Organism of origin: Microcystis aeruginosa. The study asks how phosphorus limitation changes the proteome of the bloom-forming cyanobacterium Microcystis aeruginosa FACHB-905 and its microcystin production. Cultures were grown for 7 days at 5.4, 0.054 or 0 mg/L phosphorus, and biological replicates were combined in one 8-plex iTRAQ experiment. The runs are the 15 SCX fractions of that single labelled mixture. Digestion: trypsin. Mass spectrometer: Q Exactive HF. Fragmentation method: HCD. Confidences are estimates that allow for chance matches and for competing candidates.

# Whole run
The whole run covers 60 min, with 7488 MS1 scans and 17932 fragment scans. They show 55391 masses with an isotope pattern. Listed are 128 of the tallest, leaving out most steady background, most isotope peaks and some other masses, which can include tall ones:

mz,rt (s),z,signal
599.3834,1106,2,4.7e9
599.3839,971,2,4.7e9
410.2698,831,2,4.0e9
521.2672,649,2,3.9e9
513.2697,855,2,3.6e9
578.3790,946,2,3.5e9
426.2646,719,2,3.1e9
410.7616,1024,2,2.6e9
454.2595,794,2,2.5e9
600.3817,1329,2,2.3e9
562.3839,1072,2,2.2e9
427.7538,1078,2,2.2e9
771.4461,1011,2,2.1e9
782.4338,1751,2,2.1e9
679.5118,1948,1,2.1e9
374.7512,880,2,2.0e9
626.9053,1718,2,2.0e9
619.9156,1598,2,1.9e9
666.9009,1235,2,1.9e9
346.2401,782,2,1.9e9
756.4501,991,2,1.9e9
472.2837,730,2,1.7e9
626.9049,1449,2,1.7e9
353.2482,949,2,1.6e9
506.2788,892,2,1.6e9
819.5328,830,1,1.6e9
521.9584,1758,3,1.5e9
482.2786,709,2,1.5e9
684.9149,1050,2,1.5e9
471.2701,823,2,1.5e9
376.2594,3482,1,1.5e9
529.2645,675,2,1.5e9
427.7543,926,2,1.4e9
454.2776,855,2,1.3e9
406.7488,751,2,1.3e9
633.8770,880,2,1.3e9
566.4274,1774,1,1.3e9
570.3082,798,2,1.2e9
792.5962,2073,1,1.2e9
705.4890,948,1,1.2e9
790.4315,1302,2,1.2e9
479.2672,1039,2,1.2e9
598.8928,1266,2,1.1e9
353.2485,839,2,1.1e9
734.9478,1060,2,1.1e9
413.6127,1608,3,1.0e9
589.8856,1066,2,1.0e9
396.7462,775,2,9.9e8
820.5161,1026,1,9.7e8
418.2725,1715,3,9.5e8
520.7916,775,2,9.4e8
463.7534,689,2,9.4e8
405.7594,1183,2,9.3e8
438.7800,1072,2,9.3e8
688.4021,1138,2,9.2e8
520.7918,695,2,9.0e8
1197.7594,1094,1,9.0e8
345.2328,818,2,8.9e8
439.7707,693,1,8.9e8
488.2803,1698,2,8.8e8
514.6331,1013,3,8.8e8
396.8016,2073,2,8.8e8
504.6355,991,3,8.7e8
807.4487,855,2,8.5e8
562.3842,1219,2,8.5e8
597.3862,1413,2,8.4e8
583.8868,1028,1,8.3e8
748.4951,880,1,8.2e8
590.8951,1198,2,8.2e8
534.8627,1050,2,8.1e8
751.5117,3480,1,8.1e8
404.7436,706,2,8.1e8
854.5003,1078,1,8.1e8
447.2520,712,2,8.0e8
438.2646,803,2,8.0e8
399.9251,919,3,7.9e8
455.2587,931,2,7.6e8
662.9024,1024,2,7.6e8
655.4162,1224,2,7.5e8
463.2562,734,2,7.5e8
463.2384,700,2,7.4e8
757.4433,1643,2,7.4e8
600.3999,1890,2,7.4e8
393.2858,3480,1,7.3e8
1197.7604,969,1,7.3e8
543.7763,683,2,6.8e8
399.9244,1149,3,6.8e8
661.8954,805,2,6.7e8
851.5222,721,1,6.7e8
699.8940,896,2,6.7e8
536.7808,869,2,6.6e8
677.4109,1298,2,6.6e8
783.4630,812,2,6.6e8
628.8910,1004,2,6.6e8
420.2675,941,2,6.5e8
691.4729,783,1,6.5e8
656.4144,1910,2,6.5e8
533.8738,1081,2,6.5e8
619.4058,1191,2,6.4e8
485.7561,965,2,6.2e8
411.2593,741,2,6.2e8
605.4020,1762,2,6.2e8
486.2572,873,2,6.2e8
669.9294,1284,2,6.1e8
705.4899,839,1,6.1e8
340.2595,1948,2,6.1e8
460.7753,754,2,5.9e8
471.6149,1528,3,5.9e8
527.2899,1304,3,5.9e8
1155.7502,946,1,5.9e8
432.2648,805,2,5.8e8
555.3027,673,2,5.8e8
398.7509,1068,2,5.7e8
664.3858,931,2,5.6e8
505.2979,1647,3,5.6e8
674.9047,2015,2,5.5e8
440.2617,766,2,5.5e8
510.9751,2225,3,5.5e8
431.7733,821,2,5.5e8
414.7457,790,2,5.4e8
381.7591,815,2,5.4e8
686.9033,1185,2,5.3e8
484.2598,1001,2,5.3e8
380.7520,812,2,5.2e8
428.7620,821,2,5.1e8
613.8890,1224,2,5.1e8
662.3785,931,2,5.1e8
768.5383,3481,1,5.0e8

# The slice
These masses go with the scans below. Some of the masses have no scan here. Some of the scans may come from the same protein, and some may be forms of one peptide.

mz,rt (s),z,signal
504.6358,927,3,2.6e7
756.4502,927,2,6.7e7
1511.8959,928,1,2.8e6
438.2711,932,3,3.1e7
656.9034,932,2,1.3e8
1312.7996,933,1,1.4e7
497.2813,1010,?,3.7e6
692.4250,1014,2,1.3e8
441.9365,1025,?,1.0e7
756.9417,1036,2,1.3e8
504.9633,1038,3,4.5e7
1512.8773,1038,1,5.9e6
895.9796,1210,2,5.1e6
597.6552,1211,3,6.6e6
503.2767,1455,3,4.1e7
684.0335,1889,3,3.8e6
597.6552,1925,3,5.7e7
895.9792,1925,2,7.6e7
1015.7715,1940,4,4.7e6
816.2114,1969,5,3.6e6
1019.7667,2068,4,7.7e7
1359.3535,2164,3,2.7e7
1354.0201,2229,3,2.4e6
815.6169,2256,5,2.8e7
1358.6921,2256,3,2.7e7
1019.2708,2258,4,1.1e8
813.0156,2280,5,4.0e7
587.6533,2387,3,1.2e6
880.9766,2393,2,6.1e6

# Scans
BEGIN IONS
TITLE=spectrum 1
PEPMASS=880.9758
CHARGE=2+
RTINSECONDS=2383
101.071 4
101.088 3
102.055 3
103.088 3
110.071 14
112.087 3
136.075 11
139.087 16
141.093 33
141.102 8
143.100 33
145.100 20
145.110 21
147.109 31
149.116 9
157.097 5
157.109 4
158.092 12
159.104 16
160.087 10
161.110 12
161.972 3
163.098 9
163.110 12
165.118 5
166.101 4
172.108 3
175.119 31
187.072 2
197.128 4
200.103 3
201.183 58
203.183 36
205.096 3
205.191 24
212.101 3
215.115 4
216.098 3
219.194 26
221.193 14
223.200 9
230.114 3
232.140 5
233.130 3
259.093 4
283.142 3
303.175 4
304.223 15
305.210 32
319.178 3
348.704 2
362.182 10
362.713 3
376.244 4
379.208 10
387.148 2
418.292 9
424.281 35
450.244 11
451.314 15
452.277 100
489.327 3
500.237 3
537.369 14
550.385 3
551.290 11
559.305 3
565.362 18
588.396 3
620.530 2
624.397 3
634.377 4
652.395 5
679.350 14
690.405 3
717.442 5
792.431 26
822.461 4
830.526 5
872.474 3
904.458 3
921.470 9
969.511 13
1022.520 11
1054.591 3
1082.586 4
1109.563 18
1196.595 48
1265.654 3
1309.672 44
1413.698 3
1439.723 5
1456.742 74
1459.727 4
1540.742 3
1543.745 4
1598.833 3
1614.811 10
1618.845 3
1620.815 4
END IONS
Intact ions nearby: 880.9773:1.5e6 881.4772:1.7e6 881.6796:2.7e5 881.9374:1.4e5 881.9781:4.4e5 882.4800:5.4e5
Peptide: (+304.21)-FLSSTEIQTAFGR [0.99]
Protein: Phycocyanin alpha subunit (cpcA1, B0JHB6)
What each peak is:
mz,ion
101.07,imm(Q)
102.06,imm(E)
112.09,imm(R-NH3)
157.11,y1-H2O
158.09,y1-NH3
175.12,y1
215.12,y2-NH3
232.14,y2
305.21,cleaved tag
362.18,y3-NH3
379.21,y3
424.28,a1
450.24,y4
452.28,b1
537.37,a2
551.29,y5
565.36,b2
624.40,a3
634.38,b3-H2O
652.40,b3
679.35,y6
792.43,y7
822.46,b5-H2O
872.47,parent-NH3 2+
904.46,y8-NH3
921.47,y8
969.51,b6
1022.52,y9
1082.59,b7
1109.56,y10
1196.60,y11
1309.67,y12

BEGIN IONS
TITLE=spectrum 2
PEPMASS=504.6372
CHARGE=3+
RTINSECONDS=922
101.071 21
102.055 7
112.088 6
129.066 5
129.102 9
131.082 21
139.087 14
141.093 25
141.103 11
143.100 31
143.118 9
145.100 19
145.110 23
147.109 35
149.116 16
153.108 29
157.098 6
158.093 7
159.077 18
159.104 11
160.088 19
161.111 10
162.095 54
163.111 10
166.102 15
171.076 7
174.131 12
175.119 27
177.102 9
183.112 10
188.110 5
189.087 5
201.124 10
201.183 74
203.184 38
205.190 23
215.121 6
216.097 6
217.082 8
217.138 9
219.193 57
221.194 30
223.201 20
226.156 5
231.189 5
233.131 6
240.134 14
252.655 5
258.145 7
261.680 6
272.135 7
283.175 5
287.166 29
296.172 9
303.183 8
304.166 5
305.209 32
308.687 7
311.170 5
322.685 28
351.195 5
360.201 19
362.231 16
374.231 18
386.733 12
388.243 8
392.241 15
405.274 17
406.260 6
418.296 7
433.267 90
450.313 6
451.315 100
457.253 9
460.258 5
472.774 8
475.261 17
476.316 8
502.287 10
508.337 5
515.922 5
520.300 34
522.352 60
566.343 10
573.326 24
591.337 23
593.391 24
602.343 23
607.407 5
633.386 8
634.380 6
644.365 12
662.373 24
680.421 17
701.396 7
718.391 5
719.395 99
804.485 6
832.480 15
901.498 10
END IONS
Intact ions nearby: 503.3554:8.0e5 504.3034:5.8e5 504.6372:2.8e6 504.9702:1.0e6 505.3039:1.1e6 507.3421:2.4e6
Peptide: (+304.21)-QASAGLSAAK(+304.21) [0.98]
Protein: Phycocyanin alpha subunit (cpcA1, B0JHB6)
What each peak is:
mz,ion
101.07,imm(Q)
216.10,SAG internal
240.13,GLS-H2O internal
258.15,GLS internal
261.68,y2 2+
305.21,cleaved tag
405.27,a1
433.27,b1
451.32,y1
476.32,a2
522.35,y2
573.33,b3-H2O
591.34,b3
593.39,y3
634.38,a4
644.37,b4-H2O
662.37,b4
680.42,y4
719.40,b5
804.49,a6
832.48,b6
901.50,b7-H2O

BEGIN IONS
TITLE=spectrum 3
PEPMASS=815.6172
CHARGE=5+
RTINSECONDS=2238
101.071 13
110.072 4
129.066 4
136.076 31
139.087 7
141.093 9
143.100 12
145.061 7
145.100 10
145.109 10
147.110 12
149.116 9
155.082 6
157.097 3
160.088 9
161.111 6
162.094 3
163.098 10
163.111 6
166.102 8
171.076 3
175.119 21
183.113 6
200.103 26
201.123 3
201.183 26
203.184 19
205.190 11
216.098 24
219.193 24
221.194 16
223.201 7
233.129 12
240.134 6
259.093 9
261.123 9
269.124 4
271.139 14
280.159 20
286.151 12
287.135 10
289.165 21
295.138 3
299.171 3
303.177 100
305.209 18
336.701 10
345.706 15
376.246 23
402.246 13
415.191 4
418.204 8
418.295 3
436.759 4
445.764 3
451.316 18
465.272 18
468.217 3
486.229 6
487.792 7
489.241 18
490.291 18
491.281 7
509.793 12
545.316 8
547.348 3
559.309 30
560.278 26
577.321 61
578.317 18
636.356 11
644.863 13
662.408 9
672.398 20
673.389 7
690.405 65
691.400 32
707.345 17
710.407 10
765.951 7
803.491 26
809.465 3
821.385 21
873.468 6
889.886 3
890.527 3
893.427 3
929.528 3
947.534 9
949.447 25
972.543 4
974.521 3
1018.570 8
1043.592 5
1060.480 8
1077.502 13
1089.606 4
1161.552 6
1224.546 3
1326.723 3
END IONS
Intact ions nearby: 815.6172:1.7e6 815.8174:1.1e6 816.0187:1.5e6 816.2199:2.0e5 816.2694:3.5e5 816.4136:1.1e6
Peptide: (+304.21)-ANSLISGAAQAVYNK(+304.21)YPYTTQM(+15.99)QGANFAADQR [0.99]
Protein: Phycocyanin alpha subunit (cpcA1, B0JHB6)
What each peak is:
mz,ion
101.07,imm(Q)
129.07,GA internal
136.08,imm(Y)
145.06,SG internal
175.12,y1
183.11,SL-H2O internal
200.10,AQ internal
201.12,SL internal
216.10,SGA internal
233.13,YP-CO internal
261.12,YP internal
271.14,AAQ internal
286.15,y2-NH3
287.14,SGAA internal
299.17,QAV internal
303.18,y2
305.21,cleaved tag
376.25,b1
418.20,y3
489.24,y4
490.29,b2
547.35,NK(+304.21) internal
559.31,b3-H2O
560.28,y5
577.32,b3
662.41,a4
672.40,b4-H2O
673.39,b4-NH3
690.41,b4
707.35,y6
710.41,YNK(+304.21) internal
803.49,b5
821.39,y7
890.53,b6
929.53,b7-H2O
947.53,b7
949.45,y9
1018.57,b8
1060.48,y10-NH3
1077.50,y10
1089.61,b9
1224.55,y11

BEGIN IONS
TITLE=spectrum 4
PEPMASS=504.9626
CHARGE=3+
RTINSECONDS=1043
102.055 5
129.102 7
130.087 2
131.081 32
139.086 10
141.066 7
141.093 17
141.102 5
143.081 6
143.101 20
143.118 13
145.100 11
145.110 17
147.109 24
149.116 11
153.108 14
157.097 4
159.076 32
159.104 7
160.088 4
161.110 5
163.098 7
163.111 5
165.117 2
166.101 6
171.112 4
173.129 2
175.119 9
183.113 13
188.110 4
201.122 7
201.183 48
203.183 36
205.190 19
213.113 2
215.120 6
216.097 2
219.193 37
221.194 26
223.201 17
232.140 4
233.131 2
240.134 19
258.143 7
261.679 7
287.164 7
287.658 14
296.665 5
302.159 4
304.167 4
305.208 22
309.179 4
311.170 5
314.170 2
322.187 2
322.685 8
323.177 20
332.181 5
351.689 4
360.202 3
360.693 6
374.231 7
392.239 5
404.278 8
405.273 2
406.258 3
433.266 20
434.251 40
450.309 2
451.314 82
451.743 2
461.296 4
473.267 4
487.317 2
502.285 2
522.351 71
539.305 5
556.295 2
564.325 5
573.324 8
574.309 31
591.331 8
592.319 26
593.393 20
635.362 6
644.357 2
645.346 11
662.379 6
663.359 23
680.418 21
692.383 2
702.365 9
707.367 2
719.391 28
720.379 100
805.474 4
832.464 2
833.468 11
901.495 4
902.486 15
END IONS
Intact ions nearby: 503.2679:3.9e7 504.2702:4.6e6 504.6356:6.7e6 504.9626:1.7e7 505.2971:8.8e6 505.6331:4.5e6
Compared with scan 2, the neutral mass is about 0.98 Da heavier. Recurring here: that scan's y1, y2, y2 2+, y3 and y4. Shifted by that mass: that scan's b1 to 434.25, b3 to 592.32, b4 to 663.36, b5 to 720.38, b6 to 833.47.
Peptide: (+304.21)-Q(+0.98)ASAGLSAAK(+304.21) [0.99]
Protein: Phycocyanin alpha subunit (cpcA1, B0JHB6)
What each peak is:
mz,ion
216.10,SAG internal
240.13,GLS-H2O internal
258.14,GLS internal
261.68,y2 2+
305.21,cleaved tag
406.26,a1
434.25,b1
451.31,y1
522.35,y2
564.33,a3
574.31,b3-H2O
592.32,b3
593.39,y3
635.36,a4
645.35,b4-H2O
663.36,b4
680.42,y4
692.38,a5
702.37,b5-H2O
720.38,b5
833.47,b6
902.49,b7-H2O

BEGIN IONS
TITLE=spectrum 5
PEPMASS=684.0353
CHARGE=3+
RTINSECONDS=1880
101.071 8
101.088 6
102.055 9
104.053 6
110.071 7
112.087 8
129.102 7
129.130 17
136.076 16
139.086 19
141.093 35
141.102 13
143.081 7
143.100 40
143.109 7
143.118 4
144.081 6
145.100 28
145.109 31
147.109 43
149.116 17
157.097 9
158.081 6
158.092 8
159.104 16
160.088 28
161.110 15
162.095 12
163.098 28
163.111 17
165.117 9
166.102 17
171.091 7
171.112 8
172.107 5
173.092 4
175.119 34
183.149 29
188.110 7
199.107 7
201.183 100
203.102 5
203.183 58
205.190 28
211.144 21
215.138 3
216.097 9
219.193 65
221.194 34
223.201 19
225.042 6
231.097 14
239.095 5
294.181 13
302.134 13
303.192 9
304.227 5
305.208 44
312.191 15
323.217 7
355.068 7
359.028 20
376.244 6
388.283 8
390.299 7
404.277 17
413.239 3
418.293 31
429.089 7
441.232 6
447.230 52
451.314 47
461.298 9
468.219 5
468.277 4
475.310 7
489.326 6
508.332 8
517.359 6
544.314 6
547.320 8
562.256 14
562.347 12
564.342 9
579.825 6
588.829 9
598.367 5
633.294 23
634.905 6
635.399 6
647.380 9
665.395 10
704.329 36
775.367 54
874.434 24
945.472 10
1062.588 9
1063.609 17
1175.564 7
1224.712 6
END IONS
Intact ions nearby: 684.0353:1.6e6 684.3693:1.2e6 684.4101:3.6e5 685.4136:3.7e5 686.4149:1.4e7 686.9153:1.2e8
Peptide: MK(+304.21)TPLTEAVAAADSQGR [0.99]
Protein: Phycocyanin alpha subunit (cpcA1, B0JHB6)
What each peak is:
mz,ion
101.07,imm(Q)
102.06,imm(E)
104.05,imm(M)
112.09,imm(R-NH3)
158.09,y1-NH3
175.12,y1
294.18,TPL-H2O internal
302.13,TEA internal
312.19,TPL internal
413.24,TPLT internal
441.23,PLTE internal
447.23,y4
547.32,b2-NH3
562.26,y5
564.34,b2
579.83,b8-H2O 2+
588.83,b8 2+
633.29,y6
647.38,b3-H2O
665.40,b3
704.33,y7
775.37,y8
874.43,y9
945.47,y10
1175.56,y12

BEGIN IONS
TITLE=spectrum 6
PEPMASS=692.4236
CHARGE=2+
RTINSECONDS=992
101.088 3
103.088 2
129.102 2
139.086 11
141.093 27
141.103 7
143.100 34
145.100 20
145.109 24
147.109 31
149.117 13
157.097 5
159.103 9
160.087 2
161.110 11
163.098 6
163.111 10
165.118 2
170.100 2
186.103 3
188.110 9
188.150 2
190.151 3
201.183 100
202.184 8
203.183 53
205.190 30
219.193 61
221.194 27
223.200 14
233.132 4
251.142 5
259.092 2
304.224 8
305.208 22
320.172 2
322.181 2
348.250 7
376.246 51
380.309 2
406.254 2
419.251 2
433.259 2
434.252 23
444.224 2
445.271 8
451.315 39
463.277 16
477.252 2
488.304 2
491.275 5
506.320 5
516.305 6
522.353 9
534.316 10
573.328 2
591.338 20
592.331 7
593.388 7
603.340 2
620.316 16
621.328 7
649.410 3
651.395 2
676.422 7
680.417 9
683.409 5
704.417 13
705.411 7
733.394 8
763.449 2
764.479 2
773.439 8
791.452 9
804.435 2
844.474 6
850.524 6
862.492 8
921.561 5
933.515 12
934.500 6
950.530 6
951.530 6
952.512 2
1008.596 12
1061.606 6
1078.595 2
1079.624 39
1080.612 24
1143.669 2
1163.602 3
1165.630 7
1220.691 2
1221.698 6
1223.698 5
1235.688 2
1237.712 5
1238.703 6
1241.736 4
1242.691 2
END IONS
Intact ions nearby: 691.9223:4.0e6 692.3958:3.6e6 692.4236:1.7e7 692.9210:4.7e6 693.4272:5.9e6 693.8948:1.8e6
Relative to scan 2, this peptide measures about 128.06 Da lighter. The peaks in common include that scan's y1, y2, y3 and y4. Moved by the same mass: that scan's b3 to 463.28 (b2 here), b4 to 534.32 (b3 here), b5 to 591.34 (b4 here), b6 to 704.42 (b5 here).
Peptide: (+304.21)-ASAGLSAAK(+304.21) [0.99]
Protein: Phycocyanin alpha subunit (cpcA1, B0JHB6)
What each peak is:
mz,ion
305.21,cleaved tag
348.25,a1
376.25,b1
445.27,b2-H2O
451.32,y1
463.28,b2
506.32,a3
516.31,b3-H2O
522.35,y2
534.32,b3
573.33,b4-H2O
591.34,b4
593.39,y3
676.42,a5
680.42,y4
683.41,parent-H2O 2+
704.42,b5
773.44,b6-H2O
791.45,b6
844.47,b7-H2O
850.52,y6
862.49,b7
921.56,y7
933.52,b8
1008.60,y8

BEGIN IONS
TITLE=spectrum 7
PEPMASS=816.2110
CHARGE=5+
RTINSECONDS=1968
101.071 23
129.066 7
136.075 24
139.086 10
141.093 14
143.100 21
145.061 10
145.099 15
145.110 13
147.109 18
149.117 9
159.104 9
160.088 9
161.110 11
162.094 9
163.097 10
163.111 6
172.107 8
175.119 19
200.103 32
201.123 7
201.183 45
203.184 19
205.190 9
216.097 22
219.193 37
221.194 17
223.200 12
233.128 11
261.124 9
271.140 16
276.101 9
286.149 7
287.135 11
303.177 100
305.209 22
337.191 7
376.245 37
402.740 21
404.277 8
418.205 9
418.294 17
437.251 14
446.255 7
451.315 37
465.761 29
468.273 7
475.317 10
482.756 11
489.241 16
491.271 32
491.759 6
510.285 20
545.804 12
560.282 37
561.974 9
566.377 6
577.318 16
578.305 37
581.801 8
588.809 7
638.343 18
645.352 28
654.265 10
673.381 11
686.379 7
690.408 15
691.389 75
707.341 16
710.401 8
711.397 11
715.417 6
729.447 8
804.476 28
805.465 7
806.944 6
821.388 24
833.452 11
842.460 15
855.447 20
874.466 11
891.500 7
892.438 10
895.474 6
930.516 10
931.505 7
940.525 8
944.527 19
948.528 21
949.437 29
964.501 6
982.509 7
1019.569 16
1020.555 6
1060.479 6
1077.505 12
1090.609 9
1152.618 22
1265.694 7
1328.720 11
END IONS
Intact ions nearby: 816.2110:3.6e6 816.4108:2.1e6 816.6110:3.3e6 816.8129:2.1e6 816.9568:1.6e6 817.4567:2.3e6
Peptide: (+304.21)-AN(+0.98)SLISGAAQAVYNK(+304.21)YPYTTQM(+15.99)QGANFAADQR selected as M+2 [0.90]
Protein: Phycocyanin alpha subunit (cpcA1, B0JHB6)
What each peak is:
mz,ion
101.07,imm(Q)
136.08,imm(Y)
175.12,y1
200.10,GAA internal
216.10,SGA internal
271.14,AAQ internal
286.15,y2-NH3
287.14,SGAA internal
303.18,y2
305.21,cleaved tag
376.25,b1
418.21,y3
489.24,y4
491.27,b2
560.28,y5
578.31,b3
673.38,b4-H2O
691.39,b4
707.34,y6
804.48,b5
821.39,y7
874.47,b6-NH3
891.50,b6
892.44,y8
930.52,b7-H2O
931.51,b7-NH3
948.53,b7
949.44,y9
1019.57,b8
1060.48,y10-NH3
1077.51,y10
1090.61,b9

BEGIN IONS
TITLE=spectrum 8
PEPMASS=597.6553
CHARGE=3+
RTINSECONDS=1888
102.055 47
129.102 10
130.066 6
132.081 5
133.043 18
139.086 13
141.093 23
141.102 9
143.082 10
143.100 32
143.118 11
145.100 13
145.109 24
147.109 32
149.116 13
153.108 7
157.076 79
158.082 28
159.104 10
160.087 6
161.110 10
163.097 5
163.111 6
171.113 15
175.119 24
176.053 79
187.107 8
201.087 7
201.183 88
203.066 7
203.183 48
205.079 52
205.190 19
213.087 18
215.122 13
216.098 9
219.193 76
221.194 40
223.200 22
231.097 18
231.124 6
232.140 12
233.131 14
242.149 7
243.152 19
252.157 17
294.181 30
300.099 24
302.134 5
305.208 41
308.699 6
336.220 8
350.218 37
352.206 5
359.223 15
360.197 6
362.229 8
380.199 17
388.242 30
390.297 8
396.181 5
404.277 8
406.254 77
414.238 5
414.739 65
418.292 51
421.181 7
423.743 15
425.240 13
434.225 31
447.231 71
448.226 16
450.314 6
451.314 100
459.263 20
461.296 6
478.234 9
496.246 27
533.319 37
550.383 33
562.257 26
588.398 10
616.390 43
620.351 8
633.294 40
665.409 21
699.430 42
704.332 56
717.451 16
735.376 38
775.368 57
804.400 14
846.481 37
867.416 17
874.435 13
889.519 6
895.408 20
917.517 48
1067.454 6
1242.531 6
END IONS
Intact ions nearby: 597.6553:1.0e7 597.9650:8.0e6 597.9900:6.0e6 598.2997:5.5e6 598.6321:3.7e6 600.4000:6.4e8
Compared with scan 5, the neutral mass is about 259.14 Da lighter. The peaks in common include that scan's y1, y4, y5, y6, y7, y8 and y9. Moved by the same mass: that scan's b3 to 406.25 (b1 here).
Peptide: (+304.21)-TPLTEAVAAADSQGR [0.99]
Protein: Phycocyanin alpha subunit (cpcA1, B0JHB6)
What each peak is:
mz,ion
102.06,imm(E)
175.12,y1
232.14,y2
242.15,AVA internal
302.13,TEA internal
360.20,y3
406.25,b1
447.23,y4
562.26,y5
588.40,a3
616.39,b3
633.29,y6
699.43,b4-H2O
704.33,y7
717.45,b4
775.37,y8
846.48,b5
874.44,y9
917.52,b6

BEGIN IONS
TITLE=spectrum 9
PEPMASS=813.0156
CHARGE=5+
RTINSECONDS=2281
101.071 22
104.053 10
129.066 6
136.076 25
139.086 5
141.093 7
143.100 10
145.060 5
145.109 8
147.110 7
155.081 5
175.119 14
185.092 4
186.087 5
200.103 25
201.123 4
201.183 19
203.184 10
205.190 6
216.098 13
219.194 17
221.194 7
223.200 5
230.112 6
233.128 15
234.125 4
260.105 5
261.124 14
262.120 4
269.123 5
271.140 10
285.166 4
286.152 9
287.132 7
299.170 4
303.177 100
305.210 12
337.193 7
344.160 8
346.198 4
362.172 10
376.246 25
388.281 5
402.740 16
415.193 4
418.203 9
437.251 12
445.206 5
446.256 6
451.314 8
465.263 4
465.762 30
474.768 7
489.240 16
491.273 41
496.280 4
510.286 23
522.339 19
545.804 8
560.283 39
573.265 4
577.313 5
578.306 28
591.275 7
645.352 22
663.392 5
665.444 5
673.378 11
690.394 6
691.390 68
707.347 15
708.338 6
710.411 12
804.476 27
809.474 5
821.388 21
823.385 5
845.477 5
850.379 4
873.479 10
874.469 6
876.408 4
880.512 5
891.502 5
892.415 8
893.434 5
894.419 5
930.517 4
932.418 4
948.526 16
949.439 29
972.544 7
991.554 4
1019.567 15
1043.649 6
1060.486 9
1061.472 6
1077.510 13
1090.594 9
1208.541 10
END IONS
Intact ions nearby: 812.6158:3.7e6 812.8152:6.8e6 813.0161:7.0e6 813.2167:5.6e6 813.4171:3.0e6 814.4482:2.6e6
Peptide: (+304.21)-AN(+0.98)SLISGAAQAVYNK(+304.21)YPYTTQMQGANFAADQR selected as M+2 [0.90]
Protein: Phycocyanin alpha subunit (cpcA1, B0JHB6)
What each peak is:
mz,ion
101.07,imm(Q)
104.05,imm(M)
129.07,GA internal
136.08,imm(Y)
145.06,SG internal
175.12,y1
186.09,QG internal
200.10,AQ internal
201.12,SL internal
216.10,SGA internal
230.11,TQ internal
233.13,YP-CO internal
234.13,NF-CO internal
260.11,QM internal
261.12,YP internal
262.12,NF internal
271.14,AAQ internal
285.17,y2-H2O
286.15,y2-NH3
287.13,SGAA internal
299.17,QAV internal
303.18,y2
305.21,cleaved tag
344.16,PYT-H2O internal
362.17,PYT internal
376.25,b1
418.20,y3
489.24,y4
491.27,b2
560.28,y5
578.31,b3
591.28,PYTTQ internal
663.39,a4
673.38,b4-H2O
691.39,b4
707.35,y6
710.41,YNK(+304.21) internal
804.48,b5
809.47,VYNK(+304.21) internal
821.39,y7
873.48,YNK(+304.21)Y internal
874.47,b6-NH3
891.50,b6
892.42,y8
930.52,b7-H2O
932.42,y9-NH3
948.53,b7
949.44,y9
1019.57,b8
1060.49,y10-NH3
1077.51,y10
1090.59,b9
1208.54,y11

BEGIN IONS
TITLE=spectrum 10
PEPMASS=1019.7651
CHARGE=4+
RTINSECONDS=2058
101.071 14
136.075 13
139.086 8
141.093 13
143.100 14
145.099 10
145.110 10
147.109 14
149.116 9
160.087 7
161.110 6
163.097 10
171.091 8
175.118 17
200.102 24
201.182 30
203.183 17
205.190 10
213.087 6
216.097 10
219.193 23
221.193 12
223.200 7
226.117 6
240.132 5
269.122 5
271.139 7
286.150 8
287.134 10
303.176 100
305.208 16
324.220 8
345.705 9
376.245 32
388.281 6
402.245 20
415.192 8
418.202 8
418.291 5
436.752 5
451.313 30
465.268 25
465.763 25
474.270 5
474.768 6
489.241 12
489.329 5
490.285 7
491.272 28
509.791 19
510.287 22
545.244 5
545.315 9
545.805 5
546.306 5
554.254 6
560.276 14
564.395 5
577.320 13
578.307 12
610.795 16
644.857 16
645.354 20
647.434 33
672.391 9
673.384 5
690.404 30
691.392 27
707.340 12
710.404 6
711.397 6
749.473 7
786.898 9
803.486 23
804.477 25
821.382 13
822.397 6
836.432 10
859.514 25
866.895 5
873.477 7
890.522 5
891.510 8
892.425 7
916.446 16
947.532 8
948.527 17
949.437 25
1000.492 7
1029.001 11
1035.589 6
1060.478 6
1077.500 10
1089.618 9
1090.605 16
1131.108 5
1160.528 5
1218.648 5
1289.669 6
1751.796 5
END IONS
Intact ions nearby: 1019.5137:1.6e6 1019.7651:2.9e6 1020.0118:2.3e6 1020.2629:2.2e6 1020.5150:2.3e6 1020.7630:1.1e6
Peptide: (+304.21)-ANSLISGAAQAVYN(+0.98)K(+304.21)YPYTTQM(+15.99)QGANFAADQR selected as M+1 [0.40]; else (+304.21)-ANSLISGAAQAVYNK(+304.21)YPYTTQM(+15.99)QGANFAADQR selected as M+2 [0.20]; else (+304.21)-ANSLISGAAQ(+0.98)AVYNK(+304.21)YPYTTQM(+15.99)QGANFAADQR selected as M+1 [0.20]; else (+304.21)-ANSLISGAAQAVYNK(+304.21)YPYTTQ(+0.98)M(+15.99)QGANFAADQR selected as M+1 [0.05]
Deamidation and a 13C precursor both add about 1 Da.
Protein: Phycocyanin alpha subunit (cpcA1, B0JHB6)
What each peak is (first sequence):
mz,ion
101.07,imm(Q)
136.08,imm(Y)
175.12,y1
200.10,GAA internal
216.10,SGA internal
271.14,AAQ internal
286.15,y2-NH3
287.13,SGAA internal
303.18,y2
376.25,b1
418.20,y3
489.24,y4
490.29,b2
560.28,y5
577.32,b3
672.39,b4-H2O
673.38,b4-NH3
690.40,b4
707.34,y6
711.40,YN(+0.98)K(+304.21) internal
803.49,b5
821.38,y7
873.48,b6-NH3
890.52,b6
892.43,y8
947.53,b7
948.53,b7 isotope
949.44,y9
1060.48,y10-NH3
1077.50,y10
1089.62,b9
1131.11,b16 2+

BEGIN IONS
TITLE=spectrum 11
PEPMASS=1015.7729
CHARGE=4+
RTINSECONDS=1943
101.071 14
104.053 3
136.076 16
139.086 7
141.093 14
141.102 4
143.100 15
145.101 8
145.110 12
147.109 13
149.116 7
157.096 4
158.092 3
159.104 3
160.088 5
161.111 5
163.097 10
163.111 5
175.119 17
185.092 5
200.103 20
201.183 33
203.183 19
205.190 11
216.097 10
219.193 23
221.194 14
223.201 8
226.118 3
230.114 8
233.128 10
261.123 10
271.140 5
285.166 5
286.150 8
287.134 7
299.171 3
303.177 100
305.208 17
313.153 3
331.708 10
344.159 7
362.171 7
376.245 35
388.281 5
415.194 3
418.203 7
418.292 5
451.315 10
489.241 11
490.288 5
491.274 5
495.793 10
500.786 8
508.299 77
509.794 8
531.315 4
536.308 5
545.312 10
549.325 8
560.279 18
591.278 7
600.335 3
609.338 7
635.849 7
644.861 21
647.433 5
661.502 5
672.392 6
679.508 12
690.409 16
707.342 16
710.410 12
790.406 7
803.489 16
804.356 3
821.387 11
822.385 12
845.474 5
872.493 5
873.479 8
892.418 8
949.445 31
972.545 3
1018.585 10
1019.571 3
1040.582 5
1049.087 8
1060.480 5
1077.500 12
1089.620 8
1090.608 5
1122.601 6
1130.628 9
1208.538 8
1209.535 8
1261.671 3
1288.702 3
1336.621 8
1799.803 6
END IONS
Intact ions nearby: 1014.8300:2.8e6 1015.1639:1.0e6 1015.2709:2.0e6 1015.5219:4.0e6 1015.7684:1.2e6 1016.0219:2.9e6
Peptide: (+304.21)-ANSLISGAAQAVYNK(+304.21)YPYTTQMQGANFAADQR selected as M+2 [0.90]; else (+304.21)-ANSLISGAAQAVYNK(+304.21)YPYTTQ(+0.98)MQGANFAADQR selected as M+1 [0.10]
Deamidation and a 13C precursor both add about 1 Da.
Protein: Phycocyanin alpha subunit (cpcA1, B0JHB6)
What each peak is (first sequence):
mz,ion
101.07,imm(Q)
104.05,imm(M)
136.08,imm(Y)
158.09,y1-NH3
175.12,y1
200.10,GAA internal
216.10,SGA internal
271.14,AAQ internal
285.17,y2-H2O
286.15,y2-NH3
287.13,SGAA internal
299.17,QAV internal
303.18,y2
344.16,PYT-H2O internal
362.17,PYT internal
376.25,b1
418.20,y3
489.24,y4
490.29,b2
549.33,a3
560.28,y5
591.28,PYTTQ internal
672.39,b4-H2O
690.41,b4
707.34,y6
710.41,YNK(+304.21) internal
803.49,b5
804.36,y7-NH3
821.39,y7
822.39,y7 isotope
873.48,YNK(+304.21)Y internal
892.42,y8
949.45,y9
1018.59,b8
1040.58,b15-NH3 2+
1049.09,b15 2+
1060.48,y10-NH3
1077.50,y10
1089.62,b9
1130.63,b16 2+
1208.54,y11
1209.54,y11 isotope
1288.70,b11
1336.62,y12

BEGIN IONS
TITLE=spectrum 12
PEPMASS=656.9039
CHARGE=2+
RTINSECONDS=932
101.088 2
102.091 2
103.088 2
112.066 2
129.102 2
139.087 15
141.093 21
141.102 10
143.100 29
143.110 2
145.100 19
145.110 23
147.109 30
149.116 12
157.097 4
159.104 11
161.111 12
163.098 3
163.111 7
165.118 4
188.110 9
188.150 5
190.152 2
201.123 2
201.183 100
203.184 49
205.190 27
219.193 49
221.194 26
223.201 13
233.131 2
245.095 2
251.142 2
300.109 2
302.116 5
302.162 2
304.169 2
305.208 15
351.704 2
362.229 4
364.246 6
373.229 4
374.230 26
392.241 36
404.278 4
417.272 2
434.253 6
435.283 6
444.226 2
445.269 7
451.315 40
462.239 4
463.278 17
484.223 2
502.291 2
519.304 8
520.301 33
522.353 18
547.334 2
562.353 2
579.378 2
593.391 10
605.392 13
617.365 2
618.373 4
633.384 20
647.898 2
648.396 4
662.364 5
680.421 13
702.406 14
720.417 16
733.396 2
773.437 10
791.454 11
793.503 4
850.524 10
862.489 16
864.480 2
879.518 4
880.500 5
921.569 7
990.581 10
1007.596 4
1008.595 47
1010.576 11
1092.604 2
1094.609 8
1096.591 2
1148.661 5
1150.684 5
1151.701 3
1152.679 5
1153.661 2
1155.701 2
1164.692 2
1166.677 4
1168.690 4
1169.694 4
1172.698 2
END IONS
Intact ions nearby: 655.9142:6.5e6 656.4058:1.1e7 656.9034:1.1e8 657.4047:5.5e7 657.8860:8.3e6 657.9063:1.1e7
Relative to scan 6, this peptide measures about 71.04 Da lighter. Recurring here: that scan's y1, y2, y3, y4, y6 and y7. Moved by the same mass: scan 6's b2 to 392.24 (b1 here), b3 to 463.28 (b2 here), b4 to 520.30 (b3 here), b5 to 633.38 (b4 here), b6 to 720.42 (b5 here).
Peptide: (+304.21)-SAGLSAAK(+304.21) [0.99]
Protein: Phycocyanin alpha subunit (cpcA1, B0JHB6)
What each peak is:
mz,ion
364.25,a1
392.24,b1
435.28,a2
445.27,b2-H2O
451.32,y1
463.28,b2
502.29,b3-H2O
520.30,b3
522.35,y2
593.39,y3
605.39,a4
633.38,b4
647.90,parent-H2O 2+
648.40,parent-NH3 2+
680.42,y4
702.41,b5-H2O
720.42,b5
773.44,b6-H2O
791.45,b6
793.50,y5
850.52,y6
862.49,b7
921.57,y7

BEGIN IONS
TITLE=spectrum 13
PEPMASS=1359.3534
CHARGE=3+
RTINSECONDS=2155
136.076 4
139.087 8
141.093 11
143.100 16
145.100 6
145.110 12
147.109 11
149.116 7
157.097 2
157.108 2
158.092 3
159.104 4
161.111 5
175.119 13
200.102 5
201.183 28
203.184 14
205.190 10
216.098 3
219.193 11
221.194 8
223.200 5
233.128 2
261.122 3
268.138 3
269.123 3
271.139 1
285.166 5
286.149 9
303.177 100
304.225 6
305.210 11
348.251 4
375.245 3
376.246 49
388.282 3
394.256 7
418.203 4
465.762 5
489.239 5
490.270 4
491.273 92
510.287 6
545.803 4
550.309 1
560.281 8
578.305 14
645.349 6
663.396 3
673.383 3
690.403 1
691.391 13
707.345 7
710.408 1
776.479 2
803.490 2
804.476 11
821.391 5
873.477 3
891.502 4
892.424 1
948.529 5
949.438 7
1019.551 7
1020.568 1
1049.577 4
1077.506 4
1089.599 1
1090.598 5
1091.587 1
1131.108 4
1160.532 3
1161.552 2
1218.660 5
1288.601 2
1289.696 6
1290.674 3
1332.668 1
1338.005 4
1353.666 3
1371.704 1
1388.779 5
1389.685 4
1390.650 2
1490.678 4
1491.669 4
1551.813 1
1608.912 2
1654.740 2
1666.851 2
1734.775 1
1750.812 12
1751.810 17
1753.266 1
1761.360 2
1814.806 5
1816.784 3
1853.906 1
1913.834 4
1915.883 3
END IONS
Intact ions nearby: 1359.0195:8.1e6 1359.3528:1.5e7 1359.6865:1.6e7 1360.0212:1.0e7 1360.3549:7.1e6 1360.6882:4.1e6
Peptide: (+304.21)-AN(+0.98)SLISGAAQAVYNK(+304.21)YPYTTQM(+15.99)QGANFAADQR selected as M+1 [0.90]
Protein: Phycocyanin alpha subunit (cpcA1, B0JHB6)
What each peak is:
mz,ion
136.08,imm(Y)
157.11,y1-H2O
158.09,y1-NH3
175.12,y1
200.10,AQ internal
216.10,SGA internal
233.13,YP-CO internal
261.12,YP internal
271.14,AAQ internal
285.17,y2-H2O
286.15,y2-NH3
303.18,y2
305.21,cleaved tag
348.25,a1
376.25,b1
418.20,y3
489.24,y4
491.27,b2
550.31,a3
560.28,y5
578.31,b3
663.40,a4
673.38,b4-H2O
691.39,b4
707.35,y6
710.41,YNK(+304.21) internal
776.48,a5
804.48,b5
821.39,y7
873.48,YNK(+304.21)Y internal
891.50,b6
892.42,y8
948.53,b7
949.44,y9
1019.55,b8
1049.58,b15 2+
1077.51,y10
1090.60,b9
1131.11,b16 2+
1218.66,b10
1288.60,y12-CH4SO
1289.70,b11
1388.78,b12
1551.81,b13
1750.81,y16-CH4SO
1751.81,y16-CH4SO isotope
1814.81,y16

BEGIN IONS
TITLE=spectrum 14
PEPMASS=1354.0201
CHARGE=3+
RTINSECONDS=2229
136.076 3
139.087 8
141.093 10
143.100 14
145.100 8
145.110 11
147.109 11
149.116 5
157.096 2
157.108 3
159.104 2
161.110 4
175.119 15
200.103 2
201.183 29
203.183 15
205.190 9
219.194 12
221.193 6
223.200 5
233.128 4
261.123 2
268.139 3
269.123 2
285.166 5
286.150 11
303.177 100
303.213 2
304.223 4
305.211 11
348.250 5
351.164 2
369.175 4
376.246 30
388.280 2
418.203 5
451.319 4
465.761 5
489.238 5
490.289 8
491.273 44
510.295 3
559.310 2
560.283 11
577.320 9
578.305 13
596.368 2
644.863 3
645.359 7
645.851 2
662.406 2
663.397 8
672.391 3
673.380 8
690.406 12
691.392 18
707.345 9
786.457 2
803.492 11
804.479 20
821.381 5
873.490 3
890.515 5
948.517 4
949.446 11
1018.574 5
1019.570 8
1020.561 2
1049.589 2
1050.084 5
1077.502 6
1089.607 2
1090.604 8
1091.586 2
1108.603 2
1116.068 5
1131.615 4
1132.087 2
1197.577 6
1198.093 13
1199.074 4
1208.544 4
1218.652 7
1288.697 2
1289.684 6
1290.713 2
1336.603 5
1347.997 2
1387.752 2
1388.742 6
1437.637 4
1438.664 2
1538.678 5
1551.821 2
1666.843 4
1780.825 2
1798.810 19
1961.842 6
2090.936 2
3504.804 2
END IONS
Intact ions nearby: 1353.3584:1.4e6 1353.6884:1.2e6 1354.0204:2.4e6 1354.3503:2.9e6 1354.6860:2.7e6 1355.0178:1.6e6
Peptide: (+304.21)-AN(+0.98)SLISGAAQAVYNK(+304.21)YPYTTQMQGANFAADQR selected as M+1 [0.50]; else (+304.21)-ANSLISGAAQ(+0.98)AVYNK(+304.21)YPYTTQMQGANFAADQR selected as M+1 [0.40]
Protein: Phycocyanin alpha subunit (cpcA1, B0JHB6)
What each peak is (first sequence):
mz,ion
136.08,imm(Y)
157.11,y1-H2O
175.12,y1
200.10,AQ internal
233.13,YP-CO internal
261.12,YP internal
285.17,y2-H2O
286.15,y2-NH3
303.18,y2
305.21,cleaved tag
348.25,a1
376.25,b1
418.20,y3
489.24,y4
491.27,b2
560.28,y5
578.31,b3
596.37,K(+304.21)Y internal
663.40,a4
673.38,b4-H2O
691.39,b4
707.35,y6
786.46,b5-H2O
804.48,b5
821.38,y7
873.49,b6-H2O
948.52,b7
949.45,y9
1019.57,b8
1049.59,b15 2+
1050.08,b15 2+ isotope
1077.50,y10
1090.60,b9
1197.58,y18 2+
1208.54,y11
1218.65,b10
1289.68,b11
1336.60,y12
1348.00,parent-NH3 3+
1388.74,b12
1437.64,y13
1538.68,y14
1551.82,b13
1780.83,y16-H2O
1798.81,y16
1961.84,y17

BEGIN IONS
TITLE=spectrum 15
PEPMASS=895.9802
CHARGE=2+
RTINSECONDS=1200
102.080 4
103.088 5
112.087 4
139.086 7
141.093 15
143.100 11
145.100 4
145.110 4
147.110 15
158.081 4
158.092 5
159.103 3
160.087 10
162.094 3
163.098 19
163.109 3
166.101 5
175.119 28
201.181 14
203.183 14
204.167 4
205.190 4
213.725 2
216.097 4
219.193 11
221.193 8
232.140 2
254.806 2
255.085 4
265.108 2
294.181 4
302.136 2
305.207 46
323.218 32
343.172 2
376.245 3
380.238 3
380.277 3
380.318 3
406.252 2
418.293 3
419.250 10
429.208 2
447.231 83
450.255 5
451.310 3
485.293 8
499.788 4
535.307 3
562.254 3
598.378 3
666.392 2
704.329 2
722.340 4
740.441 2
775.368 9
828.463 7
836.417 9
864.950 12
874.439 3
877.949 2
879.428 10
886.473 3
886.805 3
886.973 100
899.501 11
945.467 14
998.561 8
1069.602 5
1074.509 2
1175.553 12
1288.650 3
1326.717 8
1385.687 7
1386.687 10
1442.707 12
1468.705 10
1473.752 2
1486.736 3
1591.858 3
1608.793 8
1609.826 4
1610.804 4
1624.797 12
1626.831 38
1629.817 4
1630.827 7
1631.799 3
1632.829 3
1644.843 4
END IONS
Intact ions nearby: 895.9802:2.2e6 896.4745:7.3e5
The same neutral mass as scan 8, at another charge, but 11 min earlier. Shared peaks include scan 8's y1, y2, y4, y5, y7, y8 and y9.
Peptide: (+304.21)-TPLTEAVAAADSQGR [0.99]
Protein: Phycocyanin alpha subunit (cpcA1, B0JHB6)
What each peak is:
mz,ion
112.09,imm(R-NH3)
158.09,y1-NH3
175.12,y1
232.14,y2
302.14,TEA internal
343.17,y3-NH3
429.21,y9-NH3 2+
447.23,y4
485.29,b2-H2O
562.25,y5
598.38,b3-H2O
704.33,y7
775.37,y8
828.46,b5-H2O
874.44,y9
886.97,parent-H2O 2+
899.50,b6-H2O
945.47,y10
1069.60,b8-H2O
1074.51,y11
1175.55,y12
1288.65,y13
1326.72,b11-H2O
1385.69,y14
1386.69,y14 isotope

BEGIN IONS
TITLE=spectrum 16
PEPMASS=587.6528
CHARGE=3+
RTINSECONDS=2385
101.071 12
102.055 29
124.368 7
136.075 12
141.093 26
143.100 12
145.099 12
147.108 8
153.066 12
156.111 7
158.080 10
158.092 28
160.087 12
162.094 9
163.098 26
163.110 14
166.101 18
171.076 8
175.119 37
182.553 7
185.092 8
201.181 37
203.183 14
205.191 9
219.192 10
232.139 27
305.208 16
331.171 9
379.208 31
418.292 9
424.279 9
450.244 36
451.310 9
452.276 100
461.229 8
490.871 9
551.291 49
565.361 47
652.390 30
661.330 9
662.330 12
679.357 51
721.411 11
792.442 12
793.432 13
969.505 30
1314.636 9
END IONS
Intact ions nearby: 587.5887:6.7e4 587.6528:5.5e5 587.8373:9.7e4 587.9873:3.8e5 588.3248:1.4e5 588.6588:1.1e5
The same neutral mass as scan 1, in a different charge state and at about the same time. Recurring here: that scan's b6, y1, y2, y3, y4, y5, y6 and y7.
Peptide: (+304.21)-FLSSTEIQTAFGR [0.99]
Protein: Phycocyanin alpha subunit (cpcA1, B0JHB6)
What each peak is:
mz,ion
101.07,imm(Q)
102.06,imm(E)
158.09,y1-NH3
175.12,y1
232.14,y2
331.17,y6-H2O 2+
379.21,y3
424.28,a1
450.24,y4
452.28,b1
551.29,y5
565.36,b2
652.39,b3
661.33,y6-H2O
662.33,y6-NH3
679.36,y6
721.41,b4-H2O
792.44,y7
969.51,b6

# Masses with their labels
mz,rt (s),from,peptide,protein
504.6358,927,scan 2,(+304.21)-QASAGLSAAK(+304.21),cpcA1
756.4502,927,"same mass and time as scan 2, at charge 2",(+304.21)-QASAGLSAAK(+304.21),cpcA1
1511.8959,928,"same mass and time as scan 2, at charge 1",(+304.21)-QASAGLSAAK(+304.21),cpcA1
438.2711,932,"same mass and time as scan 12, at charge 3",(+304.21)-SAGLSAAK(+304.21),cpcA1
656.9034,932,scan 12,(+304.21)-SAGLSAAK(+304.21),cpcA1
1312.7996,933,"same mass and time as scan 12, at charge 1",(+304.21)-SAGLSAAK(+304.21),cpcA1
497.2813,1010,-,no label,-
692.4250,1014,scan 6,(+304.21)-ASAGLSAAK(+304.21),cpcA1
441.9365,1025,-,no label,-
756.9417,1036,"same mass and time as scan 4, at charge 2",(+304.21)-Q(+0.98)ASAGLSAAK(+304.21),cpcA1
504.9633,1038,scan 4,(+304.21)-Q(+0.98)ASAGLSAAK(+304.21),cpcA1
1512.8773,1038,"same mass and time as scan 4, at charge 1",(+304.21)-Q(+0.98)ASAGLSAAK(+304.21),cpcA1
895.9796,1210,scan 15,(+304.21)-TPLTEAVAAADSQGR,cpcA1
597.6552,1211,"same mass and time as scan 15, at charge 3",(+304.21)-TPLTEAVAAADSQGR,cpcA1
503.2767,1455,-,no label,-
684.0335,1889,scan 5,MK(+304.21)TPLTEAVAAADSQGR,cpcA1
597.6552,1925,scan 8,(+304.21)-TPLTEAVAAADSQGR,cpcA1
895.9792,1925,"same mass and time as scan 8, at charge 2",(+304.21)-TPLTEAVAAADSQGR,cpcA1
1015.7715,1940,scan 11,(+304.21)-ANSLISGAAQAVYNK(+304.21)YPYTTQMQGANFAADQR selected as M+2,cpcA1
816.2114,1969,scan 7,(+304.21)-AN(+0.98)SLISGAAQAVYNK(+304.21)YPYTTQM(+15.99)QGANFAADQR selected as M+2,cpcA1
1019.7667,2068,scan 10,(+304.21)-ANSLISGAAQAVYN(+0.98)K(+304.21)YPYTTQM(+15.99)QGANFAADQR selected as M+1 (uncertain),cpcA1
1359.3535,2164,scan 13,(+304.21)-AN(+0.98)SLISGAAQAVYNK(+304.21)YPYTTQM(+15.99)QGANFAADQR selected as M+1,cpcA1
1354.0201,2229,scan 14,(+304.21)-AN(+0.98)SLISGAAQAVYNK(+304.21)YPYTTQMQGANFAADQR selected as M+1 (uncertain),cpcA1
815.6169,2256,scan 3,(+304.21)-ANSLISGAAQAVYNK(+304.21)YPYTTQM(+15.99)QGANFAADQR,cpcA1
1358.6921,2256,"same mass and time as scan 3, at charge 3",(+304.21)-ANSLISGAAQAVYNK(+304.21)YPYTTQM(+15.99)QGANFAADQR,cpcA1
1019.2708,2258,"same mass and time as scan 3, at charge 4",(+304.21)-ANSLISGAAQAVYNK(+304.21)YPYTTQM(+15.99)QGANFAADQR,cpcA1
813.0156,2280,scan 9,(+304.21)-AN(+0.98)SLISGAAQAVYNK(+304.21)YPYTTQMQGANFAADQR selected as M+2,cpcA1
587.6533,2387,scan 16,(+304.21)-FLSSTEIQTAFGR,cpcA1
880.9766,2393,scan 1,(+304.21)-FLSSTEIQTAFGR,cpcA1

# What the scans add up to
- Scans 1, 2, 3, 4, 5, 6, 7, 8, 9, 10, 11, 12, 13, 14, 15 and 16: 7 peptides of Phycocyanin alpha subunit (cpcA1, B0JHB6). These scans cover residues 1-30, 33-42 and 48-79 of its 162 residues.